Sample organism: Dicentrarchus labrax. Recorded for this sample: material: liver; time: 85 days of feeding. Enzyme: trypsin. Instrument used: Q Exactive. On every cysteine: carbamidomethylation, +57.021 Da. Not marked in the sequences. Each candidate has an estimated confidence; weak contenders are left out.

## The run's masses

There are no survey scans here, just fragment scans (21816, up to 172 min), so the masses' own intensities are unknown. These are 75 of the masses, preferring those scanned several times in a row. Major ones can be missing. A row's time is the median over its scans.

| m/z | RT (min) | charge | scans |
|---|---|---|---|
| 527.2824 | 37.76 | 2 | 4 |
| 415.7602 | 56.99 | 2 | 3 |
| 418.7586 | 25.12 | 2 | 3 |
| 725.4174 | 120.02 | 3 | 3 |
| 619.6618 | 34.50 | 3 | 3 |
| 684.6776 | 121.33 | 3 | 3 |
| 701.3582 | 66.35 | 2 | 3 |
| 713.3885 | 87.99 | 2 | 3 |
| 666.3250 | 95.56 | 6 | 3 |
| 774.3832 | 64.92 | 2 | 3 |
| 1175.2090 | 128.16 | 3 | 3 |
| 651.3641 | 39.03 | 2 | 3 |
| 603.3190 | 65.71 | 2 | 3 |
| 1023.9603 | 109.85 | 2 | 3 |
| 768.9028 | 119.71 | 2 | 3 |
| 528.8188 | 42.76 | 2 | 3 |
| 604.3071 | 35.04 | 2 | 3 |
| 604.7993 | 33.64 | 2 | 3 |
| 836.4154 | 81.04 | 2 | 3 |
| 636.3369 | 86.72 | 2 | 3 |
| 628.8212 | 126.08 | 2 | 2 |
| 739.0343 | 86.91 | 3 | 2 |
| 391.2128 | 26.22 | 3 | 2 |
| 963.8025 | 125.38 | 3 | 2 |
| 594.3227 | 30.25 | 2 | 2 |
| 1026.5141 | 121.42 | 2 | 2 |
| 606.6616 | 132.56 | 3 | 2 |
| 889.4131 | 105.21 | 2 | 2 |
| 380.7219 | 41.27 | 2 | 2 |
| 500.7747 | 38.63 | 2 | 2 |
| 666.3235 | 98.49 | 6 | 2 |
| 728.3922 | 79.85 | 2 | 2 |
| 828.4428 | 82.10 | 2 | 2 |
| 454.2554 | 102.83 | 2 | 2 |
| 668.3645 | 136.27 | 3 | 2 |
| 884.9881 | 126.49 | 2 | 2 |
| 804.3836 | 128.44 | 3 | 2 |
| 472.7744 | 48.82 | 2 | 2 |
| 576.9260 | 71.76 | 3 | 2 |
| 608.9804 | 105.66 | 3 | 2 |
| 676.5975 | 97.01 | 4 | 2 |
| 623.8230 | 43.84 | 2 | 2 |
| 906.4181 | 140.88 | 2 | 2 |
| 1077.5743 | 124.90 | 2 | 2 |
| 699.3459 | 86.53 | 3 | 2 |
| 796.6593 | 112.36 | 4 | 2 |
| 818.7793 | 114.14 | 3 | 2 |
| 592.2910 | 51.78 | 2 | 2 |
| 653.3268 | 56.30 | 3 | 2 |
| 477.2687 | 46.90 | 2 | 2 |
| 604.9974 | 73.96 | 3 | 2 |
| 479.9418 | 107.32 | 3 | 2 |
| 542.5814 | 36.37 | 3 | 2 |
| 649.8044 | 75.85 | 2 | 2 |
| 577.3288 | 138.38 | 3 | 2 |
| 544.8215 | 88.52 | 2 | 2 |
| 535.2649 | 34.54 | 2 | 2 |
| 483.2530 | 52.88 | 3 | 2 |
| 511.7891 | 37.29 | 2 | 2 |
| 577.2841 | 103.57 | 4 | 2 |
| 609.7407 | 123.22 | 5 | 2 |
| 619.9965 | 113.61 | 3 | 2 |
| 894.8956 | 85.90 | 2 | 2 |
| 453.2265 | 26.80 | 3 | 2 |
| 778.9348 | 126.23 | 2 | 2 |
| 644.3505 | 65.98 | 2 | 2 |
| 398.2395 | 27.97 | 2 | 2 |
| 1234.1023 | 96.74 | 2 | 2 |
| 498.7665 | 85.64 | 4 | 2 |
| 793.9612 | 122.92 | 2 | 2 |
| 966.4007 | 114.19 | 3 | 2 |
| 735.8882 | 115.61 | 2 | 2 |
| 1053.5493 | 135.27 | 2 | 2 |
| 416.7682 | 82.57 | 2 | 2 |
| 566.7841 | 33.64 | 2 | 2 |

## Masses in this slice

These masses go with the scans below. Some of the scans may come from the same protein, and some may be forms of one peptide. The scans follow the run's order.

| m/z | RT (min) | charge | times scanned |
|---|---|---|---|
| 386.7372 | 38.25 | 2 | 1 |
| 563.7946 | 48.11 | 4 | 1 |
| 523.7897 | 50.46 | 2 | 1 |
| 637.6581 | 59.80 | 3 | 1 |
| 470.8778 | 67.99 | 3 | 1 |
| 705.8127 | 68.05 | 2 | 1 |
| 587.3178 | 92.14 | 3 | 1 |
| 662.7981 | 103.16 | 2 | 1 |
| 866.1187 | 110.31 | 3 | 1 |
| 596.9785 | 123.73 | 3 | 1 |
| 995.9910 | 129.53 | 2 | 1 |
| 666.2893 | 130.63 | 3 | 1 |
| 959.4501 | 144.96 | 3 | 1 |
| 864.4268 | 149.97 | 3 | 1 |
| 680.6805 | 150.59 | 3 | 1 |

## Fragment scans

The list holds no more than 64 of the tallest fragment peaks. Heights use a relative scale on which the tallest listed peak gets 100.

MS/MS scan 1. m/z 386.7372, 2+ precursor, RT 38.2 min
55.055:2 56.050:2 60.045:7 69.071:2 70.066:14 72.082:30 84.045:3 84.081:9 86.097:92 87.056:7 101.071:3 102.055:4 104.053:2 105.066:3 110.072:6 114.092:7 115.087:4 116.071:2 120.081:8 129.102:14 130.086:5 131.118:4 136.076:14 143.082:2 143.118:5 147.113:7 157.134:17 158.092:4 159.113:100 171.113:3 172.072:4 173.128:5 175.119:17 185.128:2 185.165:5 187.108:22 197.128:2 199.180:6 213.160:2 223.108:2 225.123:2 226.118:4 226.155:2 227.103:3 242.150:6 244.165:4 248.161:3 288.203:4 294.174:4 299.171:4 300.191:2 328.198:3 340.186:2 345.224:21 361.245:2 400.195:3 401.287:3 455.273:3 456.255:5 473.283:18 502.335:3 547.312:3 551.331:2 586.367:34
Peptide candidates: {"SVLQGIR": 0.98}
Peak labels:
a1 60.045
imm(V) 72.082
imm(Q-NH3) 84.045
imm(L/I) 86.097
imm(Q) 101.071
int(GI-CO) 143.118
y1-NH3 158.092
a2 159.113
int(GI) 171.113
y1 175.119
int(VL-CO) 185.165
b2 187.108
int(VL) 213.160
int(LQ) 242.150
y2 288.203
int(LQG) 299.171
b3 300.191
y3-NH3 328.198
y3 345.224
y4-H2O 455.273
y4-NH3 456.255
y4 473.283
y5 586.367

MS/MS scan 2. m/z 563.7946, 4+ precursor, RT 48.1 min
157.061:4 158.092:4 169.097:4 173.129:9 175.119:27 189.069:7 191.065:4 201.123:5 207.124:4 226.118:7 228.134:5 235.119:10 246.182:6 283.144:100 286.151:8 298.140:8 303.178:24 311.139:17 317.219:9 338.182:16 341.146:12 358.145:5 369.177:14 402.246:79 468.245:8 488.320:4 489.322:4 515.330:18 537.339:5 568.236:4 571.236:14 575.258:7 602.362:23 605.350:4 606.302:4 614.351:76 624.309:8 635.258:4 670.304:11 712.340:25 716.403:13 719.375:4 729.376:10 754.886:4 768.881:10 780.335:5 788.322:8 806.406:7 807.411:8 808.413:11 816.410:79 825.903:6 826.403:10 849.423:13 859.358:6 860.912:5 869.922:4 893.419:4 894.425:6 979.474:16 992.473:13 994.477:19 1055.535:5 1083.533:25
Peptide candidates: {"GPDRPTPQPHPQDLNSLVQR": 0.99}
Peak labels:
y1-NH3 158.092
y1 175.119
y2-NH3 286.151
y2 303.178
int(PQD) 341.146
y3 402.246
y4 515.330
int(PHPQD) 575.258
y5 602.362
b6-H2O 606.302
b6 624.309
b13++ 712.340
y6 716.403
b14++ 768.881
b15++ 825.903
b15++ isotope 826.403
b8 849.423
b16-NH3++ 860.912
a10 1055.535
b10 1083.533

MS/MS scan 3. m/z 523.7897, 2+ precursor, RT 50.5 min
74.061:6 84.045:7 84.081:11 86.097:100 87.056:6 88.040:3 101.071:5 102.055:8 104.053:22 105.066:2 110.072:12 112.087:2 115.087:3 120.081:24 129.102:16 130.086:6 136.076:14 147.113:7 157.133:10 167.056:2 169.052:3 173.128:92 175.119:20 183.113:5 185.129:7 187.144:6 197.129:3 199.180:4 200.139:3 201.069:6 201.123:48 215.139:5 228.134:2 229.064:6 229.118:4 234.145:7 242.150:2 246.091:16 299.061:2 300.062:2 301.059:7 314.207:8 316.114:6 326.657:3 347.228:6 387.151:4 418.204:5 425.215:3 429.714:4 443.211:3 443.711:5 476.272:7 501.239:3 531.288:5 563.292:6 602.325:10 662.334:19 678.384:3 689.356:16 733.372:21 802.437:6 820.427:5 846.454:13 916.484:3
Peptide candidates: {"SILAGEELSK": 0.99}
Peak labels:
imm(E-H2O) 84.045
imm(K-NH3) 84.081
imm(L/I) 86.097
imm(E) 102.055
y1-H2O 129.102
y1-NH3 130.086
y1 147.113
int(LA-CO) 157.133
a2 173.128
b2-H2O 183.113
int(LA) 185.129
b2 201.123
y2 234.145
int(LAG) 242.150
b3 314.207
int(GEE) 316.114
y3 347.228
int(AGEE) 387.151
y4 476.272
y6 662.334
y7 733.372
y8 846.454

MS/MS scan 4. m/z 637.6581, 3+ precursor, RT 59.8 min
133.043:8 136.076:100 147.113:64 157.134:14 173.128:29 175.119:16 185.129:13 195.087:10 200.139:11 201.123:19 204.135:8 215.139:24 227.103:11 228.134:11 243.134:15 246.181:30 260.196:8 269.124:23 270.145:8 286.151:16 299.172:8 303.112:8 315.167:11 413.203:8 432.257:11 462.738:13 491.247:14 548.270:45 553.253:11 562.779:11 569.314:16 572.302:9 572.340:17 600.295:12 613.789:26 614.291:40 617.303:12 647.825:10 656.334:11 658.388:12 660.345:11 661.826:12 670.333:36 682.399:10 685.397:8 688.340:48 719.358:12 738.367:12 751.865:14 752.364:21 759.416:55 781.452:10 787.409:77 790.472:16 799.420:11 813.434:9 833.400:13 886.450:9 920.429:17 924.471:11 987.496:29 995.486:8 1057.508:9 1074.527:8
Peptide candidates: {"ERPAYAVHGNMLYYVK": 0.99}
Peak labels:
imm(Y) 136.076
y1 147.113
int(HG) 195.087
y2 246.181
b2-NH3 269.124
b2 286.151
int(GNM) 303.112
b8++ 462.738
b9++ 491.247
b10++ 548.270
y9++ 562.779
y4 572.302
b11++ 613.789
b5 617.303
a6 660.345
b12++ 670.333
y5 685.397
b6 688.340
b13++ 751.865
b13++ isotope 752.364
a7 759.416
b7 787.409
b14++ 833.400
b8 924.471
y8 987.496

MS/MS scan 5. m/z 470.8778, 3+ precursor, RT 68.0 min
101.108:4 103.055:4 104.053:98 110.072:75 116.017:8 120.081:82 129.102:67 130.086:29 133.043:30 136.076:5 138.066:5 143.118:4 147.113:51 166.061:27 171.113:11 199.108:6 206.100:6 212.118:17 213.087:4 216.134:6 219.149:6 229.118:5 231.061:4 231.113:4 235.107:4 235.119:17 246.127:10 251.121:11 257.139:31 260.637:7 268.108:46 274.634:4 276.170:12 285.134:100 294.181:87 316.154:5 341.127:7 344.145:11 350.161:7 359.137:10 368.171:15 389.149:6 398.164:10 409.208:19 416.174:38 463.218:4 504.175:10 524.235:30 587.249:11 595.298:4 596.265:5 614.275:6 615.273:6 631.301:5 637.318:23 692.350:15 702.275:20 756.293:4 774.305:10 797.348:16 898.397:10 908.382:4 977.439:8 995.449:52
Peptide candidates: {"MFHPTCLDDFK": 0.99}
Peak labels:
imm(K) 101.108
imm(M) 104.053
imm(H) 110.072
imm(F) 120.081
y1-H2O 129.102
y1-NH3 130.086
imm(C(cam)) 133.043
y1 147.113
int(PT-CO) 171.113
int(PT) 199.108
int(LD) 229.118
int(DD) 231.061
int(HP) 235.119
a2 251.121
int(FH-CO) 257.139
y2-H2O 276.170
int(FH) 285.134
y2 294.181
int(PTC-H2O) 341.127
int(LDD) 344.145
int(PTC) 359.137
int(CLD) 389.149
b3-H2O 398.164
y3 409.208
b3 416.174
int(CLDD) 504.175
y4 524.235
int(PTCLD) 587.249
b5-H2O 596.265
b5 614.275
y5 637.318
int(PTCLDD) 702.275
b6-H2O 756.293
b6 774.305
y6 797.348
y7 898.397
y8-H2O 977.439
y8 995.449

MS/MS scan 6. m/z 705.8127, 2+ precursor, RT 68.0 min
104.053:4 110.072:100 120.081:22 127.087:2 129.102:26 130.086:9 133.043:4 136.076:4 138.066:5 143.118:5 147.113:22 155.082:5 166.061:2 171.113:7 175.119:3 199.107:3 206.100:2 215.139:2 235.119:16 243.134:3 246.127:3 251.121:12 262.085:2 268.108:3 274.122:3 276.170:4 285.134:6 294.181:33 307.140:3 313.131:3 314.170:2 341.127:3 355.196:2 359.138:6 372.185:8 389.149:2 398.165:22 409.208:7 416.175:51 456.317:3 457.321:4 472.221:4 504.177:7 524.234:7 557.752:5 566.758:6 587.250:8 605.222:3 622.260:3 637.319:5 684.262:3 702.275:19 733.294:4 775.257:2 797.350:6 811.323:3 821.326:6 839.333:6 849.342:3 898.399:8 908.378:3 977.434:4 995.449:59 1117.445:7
The same neutral mass as scan 5, in a different charge state and at about the same time. The peaks in common include that scan's y1, y2, y3, y4, y5, y6, y7 and y8.
Peptide candidates: {"MFHPTCLDDFK": 0.99}
Peak labels:
imm(M) 104.053
imm(H) 110.072
imm(F) 120.081
y1-H2O 129.102
y1-NH3 130.086
imm(C(cam)) 133.043
y1 147.113
int(PT-CO) 171.113
int(PT) 199.107
int(HP) 235.119
int(CL-CO) 246.127
a2 251.121
int(TC) 262.085
int(CL) 274.122
y2-H2O 276.170
int(FH) 285.134
y2 294.181
int(PTC-H2O) 341.127
int(PTC) 359.138
int(CLD) 389.149
b3-H2O 398.165
y3 409.208
b3 416.175
int(PTCL) 472.221
int(CLDD) 504.177
y4 524.234
y9-H2O++ 557.752
y9++ 566.758
int(PTCLD) 587.250
y5 637.319
int(PTCLDD) 702.275
y6 797.350
y7 898.399
y8-H2O 977.434
y8 995.449
b9 1117.445

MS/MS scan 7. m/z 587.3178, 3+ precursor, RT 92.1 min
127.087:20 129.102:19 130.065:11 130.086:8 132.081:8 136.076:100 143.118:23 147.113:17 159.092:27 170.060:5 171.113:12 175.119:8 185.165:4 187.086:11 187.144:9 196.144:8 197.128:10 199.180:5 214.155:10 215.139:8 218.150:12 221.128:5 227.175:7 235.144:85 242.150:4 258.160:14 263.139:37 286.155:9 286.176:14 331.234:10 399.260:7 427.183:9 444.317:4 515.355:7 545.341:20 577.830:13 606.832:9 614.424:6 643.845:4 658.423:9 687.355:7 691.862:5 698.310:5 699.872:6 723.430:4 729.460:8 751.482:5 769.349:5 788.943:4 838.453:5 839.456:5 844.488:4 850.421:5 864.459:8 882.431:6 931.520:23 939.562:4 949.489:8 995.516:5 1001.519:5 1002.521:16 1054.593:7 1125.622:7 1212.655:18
Peptide candidates: {"YVVWSADTSHVALLAK": 0.99}
Peak labels:
y1-H2O 129.102
y1-NH3 130.086
imm(Y) 136.076
int(VA-CO) 143.118
y1 147.113
imm(W) 159.092
int(VA) 171.113
int(LL-CO) 199.180
y2 218.150
int(LL) 227.175
a2 235.144
int(VW-CO) 258.160
b2 263.139
int(VW) 286.155
y3 331.234
y4 444.317
y5 515.355
y12++ 606.832
y6 614.424
y13++ 699.872
y7 751.482
y9 939.562
y10 1054.593
y11 1125.622
y12 1212.655

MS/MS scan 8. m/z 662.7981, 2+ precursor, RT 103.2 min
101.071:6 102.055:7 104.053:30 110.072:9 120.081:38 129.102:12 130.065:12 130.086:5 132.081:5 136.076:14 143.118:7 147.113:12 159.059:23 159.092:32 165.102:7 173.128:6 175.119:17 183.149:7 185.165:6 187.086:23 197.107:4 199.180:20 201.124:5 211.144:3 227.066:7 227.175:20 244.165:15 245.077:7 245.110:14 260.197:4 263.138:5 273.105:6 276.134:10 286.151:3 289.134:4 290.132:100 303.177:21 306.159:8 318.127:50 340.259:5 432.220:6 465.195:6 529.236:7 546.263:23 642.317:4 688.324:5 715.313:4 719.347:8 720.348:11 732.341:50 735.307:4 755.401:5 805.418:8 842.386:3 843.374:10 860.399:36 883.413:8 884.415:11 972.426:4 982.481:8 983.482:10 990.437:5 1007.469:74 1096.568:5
Peptide candidates: {"MWFQWNEQR": 0.99}
Peak labels:
imm(Q) 101.071
imm(E) 102.055
imm(M) 104.053
imm(F) 120.081
imm(W) 159.092
y1 175.119
int(FQ) 276.134
y2-NH3 286.151
a2 290.132
y2 303.177
b2 318.127
y3 432.220
b3 465.195
y4-NH3 529.236
y4 546.263
y5-NH3 715.313
y5 732.341
y6-H2O 842.386
y6-NH3 843.374
y6 860.399
y7-NH3 990.437
y7 1007.469

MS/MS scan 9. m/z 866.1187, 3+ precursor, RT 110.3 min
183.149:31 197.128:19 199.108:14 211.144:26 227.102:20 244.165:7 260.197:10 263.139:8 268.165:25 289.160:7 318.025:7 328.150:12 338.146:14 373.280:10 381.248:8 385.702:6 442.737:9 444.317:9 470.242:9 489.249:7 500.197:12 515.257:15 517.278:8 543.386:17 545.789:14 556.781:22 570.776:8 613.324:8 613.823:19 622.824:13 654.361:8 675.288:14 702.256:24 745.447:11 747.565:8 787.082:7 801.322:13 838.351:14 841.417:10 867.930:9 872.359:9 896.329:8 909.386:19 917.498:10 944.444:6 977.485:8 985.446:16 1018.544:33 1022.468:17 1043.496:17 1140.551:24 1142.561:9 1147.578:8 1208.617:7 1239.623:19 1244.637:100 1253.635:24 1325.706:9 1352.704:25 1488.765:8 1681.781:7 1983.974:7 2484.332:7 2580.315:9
Peptide candidates: {"IPVAMAIAHEGYVPETGDSDVALLK": 0.99}
Peak labels:
a2 183.149
int(PV) 197.128
int(PE-CO) 199.108
b2 211.144
int(PE) 227.102
y2 260.197
int(YV) 263.139
int(PVA) 268.165
int(PET) 328.150
int(AHE) 338.146
y3 373.280
b4 381.248
y4 444.317
int(PVAMA) 470.242
int(PETGD) 500.197
b10++ 517.278
y5 543.386
b11++ 545.789
y12++ 622.824
y7 745.447
y9 917.498
y10 1018.544
y11 1147.578
y12 1244.637
b12 1253.635
b13 1352.704
y14-H2O 1488.765

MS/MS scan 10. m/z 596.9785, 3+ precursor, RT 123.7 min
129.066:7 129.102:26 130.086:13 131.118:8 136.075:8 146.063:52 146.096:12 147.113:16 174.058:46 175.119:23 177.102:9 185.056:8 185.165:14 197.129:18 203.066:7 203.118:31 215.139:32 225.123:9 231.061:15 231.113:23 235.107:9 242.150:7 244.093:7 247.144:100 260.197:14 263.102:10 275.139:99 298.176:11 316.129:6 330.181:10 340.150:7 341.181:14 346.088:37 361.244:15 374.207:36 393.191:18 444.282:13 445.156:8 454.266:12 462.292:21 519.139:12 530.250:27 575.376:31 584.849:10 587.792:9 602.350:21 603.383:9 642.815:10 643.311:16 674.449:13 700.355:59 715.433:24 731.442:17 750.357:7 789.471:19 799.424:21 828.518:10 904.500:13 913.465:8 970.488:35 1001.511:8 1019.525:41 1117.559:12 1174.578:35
Peptide candidates: unidentified

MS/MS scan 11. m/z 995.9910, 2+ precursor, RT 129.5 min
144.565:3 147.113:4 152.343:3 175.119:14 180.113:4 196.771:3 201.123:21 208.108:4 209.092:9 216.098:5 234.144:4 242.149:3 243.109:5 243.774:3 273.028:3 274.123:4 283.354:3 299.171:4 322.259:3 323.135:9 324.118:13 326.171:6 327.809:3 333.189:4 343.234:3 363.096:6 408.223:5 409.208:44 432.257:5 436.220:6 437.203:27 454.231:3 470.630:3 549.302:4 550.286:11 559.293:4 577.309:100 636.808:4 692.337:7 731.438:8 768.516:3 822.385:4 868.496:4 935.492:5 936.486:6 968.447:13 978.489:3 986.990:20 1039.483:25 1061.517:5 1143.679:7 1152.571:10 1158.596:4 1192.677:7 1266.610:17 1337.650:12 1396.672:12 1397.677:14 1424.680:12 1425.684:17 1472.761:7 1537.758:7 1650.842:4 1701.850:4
Peptide candidates: {"QPDILSANLAFEDPSAFR": 0.90}
Peak labels:
y1 175.119
int(LS) 201.123
b2-H2O 208.108
b2-NH3 209.092
int(ANL) 299.171
b3-H2O 323.135
b3-NH3 324.118
int(PDI) 326.171
b4-H2O 436.220
b4-NH3 437.203
b4 454.231
b5-H2O 549.302
b5-NH3 550.286
y5-H2O 559.293
y5 577.309
y6 692.337
y8 968.447
precursor-H2O++ 986.990
y9 1039.483
y10 1152.571
y11 1266.610
y12 1337.650
b13-H2O 1396.672
b13-H2O isotope 1397.677
y13 1424.680
y13 isotope 1425.684
y14 1537.758
y15 1650.842

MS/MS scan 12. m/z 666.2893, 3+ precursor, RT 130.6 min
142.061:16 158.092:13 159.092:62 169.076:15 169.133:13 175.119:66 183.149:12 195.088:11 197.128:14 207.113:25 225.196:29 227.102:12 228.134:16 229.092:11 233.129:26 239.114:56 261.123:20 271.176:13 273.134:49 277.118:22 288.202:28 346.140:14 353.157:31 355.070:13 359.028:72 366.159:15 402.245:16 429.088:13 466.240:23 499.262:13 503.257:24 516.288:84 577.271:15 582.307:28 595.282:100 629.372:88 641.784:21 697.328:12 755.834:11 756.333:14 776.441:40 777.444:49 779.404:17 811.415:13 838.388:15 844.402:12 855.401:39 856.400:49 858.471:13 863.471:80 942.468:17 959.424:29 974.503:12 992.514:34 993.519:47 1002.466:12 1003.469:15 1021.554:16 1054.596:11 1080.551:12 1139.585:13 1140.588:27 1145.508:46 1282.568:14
Peptide candidates: {"NWGEPMHWDFDMYIR": 0.99}
Peak labels:
y1-NH3 158.092
imm(W) 159.092
y1 175.119
y2-NH3 271.176
a2 273.134
y2 288.202
int(PMH) 366.159
y4 582.307
y9++ 641.784
y5 697.328
y11++ 755.834
y11++ isotope 756.333
y6 844.402
y7 959.424
y8 1145.508
y9 1282.568

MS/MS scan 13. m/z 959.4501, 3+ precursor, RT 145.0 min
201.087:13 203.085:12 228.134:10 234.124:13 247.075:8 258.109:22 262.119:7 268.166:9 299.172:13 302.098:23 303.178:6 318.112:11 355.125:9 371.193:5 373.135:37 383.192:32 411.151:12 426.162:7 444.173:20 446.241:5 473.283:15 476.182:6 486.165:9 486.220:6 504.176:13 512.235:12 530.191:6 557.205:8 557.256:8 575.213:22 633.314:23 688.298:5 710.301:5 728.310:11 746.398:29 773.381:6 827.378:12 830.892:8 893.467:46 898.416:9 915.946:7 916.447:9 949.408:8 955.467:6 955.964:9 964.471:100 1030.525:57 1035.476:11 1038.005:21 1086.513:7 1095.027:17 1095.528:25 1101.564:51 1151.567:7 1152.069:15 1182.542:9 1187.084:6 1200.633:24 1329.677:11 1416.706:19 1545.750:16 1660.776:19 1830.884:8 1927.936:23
Peptide candidates: {"AMDGEAINFPGLDESEVAHFLCGLQR": 0.99}
Peak labels:
int(EA) 201.087
b2 203.085
int(IN) 228.134
int(NF-CO) 234.124
int(MD) 247.075
int(GEA) 258.109
int(NF) 262.119
int(PGL) 268.166
int(AIN) 299.172
int(DGE) 302.098
y2 303.178
b3 318.112
int(GEAI) 371.193
int(DGEA) 373.135
int(PGLD) 383.192
int(AINF) 446.241
y4 473.283
a5 476.182
b5-H2O 486.165
b5 504.176
int(PGLDE) 512.235
b6-H2O 557.205
b6 575.213
y5 633.314
b7 688.298
y6 746.398
y13++ 773.381
y14++ 830.892
y7 893.467
y16++ 915.946
y16++ isotope 916.447
b9 949.408
y17-H2O++ 955.467
y17-NH3++ 955.964
y17++ 964.471
y8 1030.525
y18++ 1038.005
y19-NH3++ 1086.513
y19++ 1095.027
y19++ isotope 1095.528
y9 1101.564
y20++ 1151.567
y20++ isotope 1152.069
y21++ 1187.084
y10 1200.633
y11 1329.677
y12 1416.706
y13 1545.750
y14 1660.776
y16 1830.884
y17 1927.936

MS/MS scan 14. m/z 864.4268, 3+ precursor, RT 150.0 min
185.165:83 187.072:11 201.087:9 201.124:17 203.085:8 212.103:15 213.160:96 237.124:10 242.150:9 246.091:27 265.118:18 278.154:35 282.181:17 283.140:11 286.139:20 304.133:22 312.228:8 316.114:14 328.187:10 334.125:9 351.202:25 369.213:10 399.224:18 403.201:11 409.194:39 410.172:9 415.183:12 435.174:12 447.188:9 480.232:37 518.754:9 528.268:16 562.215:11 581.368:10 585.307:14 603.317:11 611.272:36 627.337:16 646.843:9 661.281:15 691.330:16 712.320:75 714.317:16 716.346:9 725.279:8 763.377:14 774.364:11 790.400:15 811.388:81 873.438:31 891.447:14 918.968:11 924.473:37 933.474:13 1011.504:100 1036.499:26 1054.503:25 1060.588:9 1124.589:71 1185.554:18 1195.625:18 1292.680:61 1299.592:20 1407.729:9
Peptide candidates: {"VLVDAEYTYMNPALSLVTMAMMK": 0.99}
Peak labels:
a2 185.165
int(DA) 187.072
int(AE) 201.087
int(LS) 201.124
int(MA) 203.085
int(NP) 212.103
b2 213.160
int(YT-CO) 237.124
int(MN) 246.091
int(YT) 265.118
y2 278.154
int(PAL) 282.181
int(NPA) 283.140
int(VDA) 286.139
int(TMA) 304.133
b3 312.228
int(DAE) 316.114
int(LVD) 328.187
int(MAM) 334.125
int(PALS) 369.213
int(LVDA) 399.224
int(VTMA) 403.201
y3 409.194
int(VDAE) 415.183
int(TMAM) 435.174
y4 480.232
int(PALSLV) 581.368
y5 611.272
b6 627.337
y12++ 646.843
y6 712.320
b7 790.400
y7 811.388
b8-H2O 873.438
b8 891.447
y8 924.473
y9 1011.504
b9-H2O 1036.499
b9 1054.503
y10 1124.589
b10 1185.554
y11 1195.625
y12 1292.680
b11 1299.592

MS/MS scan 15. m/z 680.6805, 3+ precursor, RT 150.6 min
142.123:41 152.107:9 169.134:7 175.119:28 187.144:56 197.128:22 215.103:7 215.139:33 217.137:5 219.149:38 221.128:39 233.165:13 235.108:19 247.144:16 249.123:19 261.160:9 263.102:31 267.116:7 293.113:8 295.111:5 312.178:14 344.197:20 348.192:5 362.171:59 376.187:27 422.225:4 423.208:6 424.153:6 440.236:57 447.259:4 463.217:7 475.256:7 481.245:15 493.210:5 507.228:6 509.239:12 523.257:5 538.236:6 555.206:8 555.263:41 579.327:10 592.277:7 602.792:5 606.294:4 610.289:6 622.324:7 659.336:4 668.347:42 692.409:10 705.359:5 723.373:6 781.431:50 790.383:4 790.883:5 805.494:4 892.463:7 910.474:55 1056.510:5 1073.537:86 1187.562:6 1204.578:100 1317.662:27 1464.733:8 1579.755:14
Peptide candidates: {"ITFVDFIMYELLDQHR": 0.99}
Peak labels:
y1 175.119
a2 187.144
b2-H2O 197.128
int(VD) 215.103
b2 215.139
int(FV-CO) 219.149
int(TF-CO) 221.128
int(FI-CO) 233.165
int(DF-CO) 235.108
int(FV) 247.144
int(TF) 249.123
int(FI) 261.160
int(DF) 263.102
int(MY-CO) 267.116
int(YE) 293.113
int(MY) 295.111
y2 312.178
b3-H2O 344.197
int(TFV) 348.192
int(FVD) 362.171
int(DFI) 376.187
y3-H2O 422.225
y3-NH3 423.208
int(MYE) 424.153
y3 440.236
int(TFVD) 463.217
int(VDFI) 475.256
int(DFIM) 507.228
int(FVDF) 509.239
y4-NH3 538.236
y4 555.263
y9++ 602.792
y10++ 659.336
y5 668.347
b6-H2O 705.359
b6 723.373
y6 781.431
y12++ 790.383
y12++ isotope 790.883
y7-H2O 892.463
y7 910.474
y8-NH3 1056.510
y8 1073.537
y9-NH3 1187.562
y9 1204.578
y10 1317.662
y11 1464.733
y12 1579.755

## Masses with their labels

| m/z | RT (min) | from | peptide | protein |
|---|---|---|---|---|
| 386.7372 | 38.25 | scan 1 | SVLQGIR | PRODH2 |
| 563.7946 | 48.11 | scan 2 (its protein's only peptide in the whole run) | GPDRPTPQPHPQDLNSLVQR | PDZ and LIM domain 5b (A0A8P4K281) (rests on one peptide) |
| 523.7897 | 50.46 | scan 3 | SILAGEELSK | TSFM |
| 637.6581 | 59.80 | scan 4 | ERPAYAVHGNMLYYVK | copa |
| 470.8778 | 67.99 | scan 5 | MFHPTCLDDFK | glutathione transferase (A0A8C4HZ74) |
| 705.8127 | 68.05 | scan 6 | MFHPTCLDDFK | glutathione transferase (A0A8C4HZ74) |
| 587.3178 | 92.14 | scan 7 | YVVWSADTSHVALLAK | copa |
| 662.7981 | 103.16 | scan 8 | MWFQWNEQR | surf4 |
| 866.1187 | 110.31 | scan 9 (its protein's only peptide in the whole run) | IPVAMAIAHEGYVPETGDSDVALLK | Coagulation factor VIIi (A0A8C4HB75) (rests on one peptide) |
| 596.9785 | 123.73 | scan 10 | no label | - |
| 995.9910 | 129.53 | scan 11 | QPDILSANLAFEDPSAFR | PRODH2 |
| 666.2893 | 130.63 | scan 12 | NWGEPMHWDFDMYIR | NADH dehydrogenase [ubiquinone] 1 beta subcomplex subunit 8, mitochondrial (A0A8P4FUX1) |
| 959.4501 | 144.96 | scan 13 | AMDGEAINFPGLDESEVAHFLCGLQR | PRODH2 |
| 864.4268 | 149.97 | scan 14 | VLVDAEYTYMNPALSLVTMAMMK | PRODH2 |
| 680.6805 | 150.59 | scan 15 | ITFVDFIMYELLDQHR | glutathione transferase (A0A8C4HZ74) |

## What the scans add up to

- Scans 1, 11, 13 and 14: 4 peptides of Proline dehydrogenase (PRODH2, E6ZH40). These scans cover residues 32-49, 203-228, 242-264 and 436-442 of its 462 residues.
- Scans 4 and 7: 2 peptides of Coatomer subunit alpha (copa, A0A8C4DT67). These scans cover residues 322-337 and 493-508 of its 1222 residues.
- Scans 5, 6 and 15: 2 peptides of glutathione transferase (A0A8C4HZ74). These scans cover residues 141-167 of its 208 residues.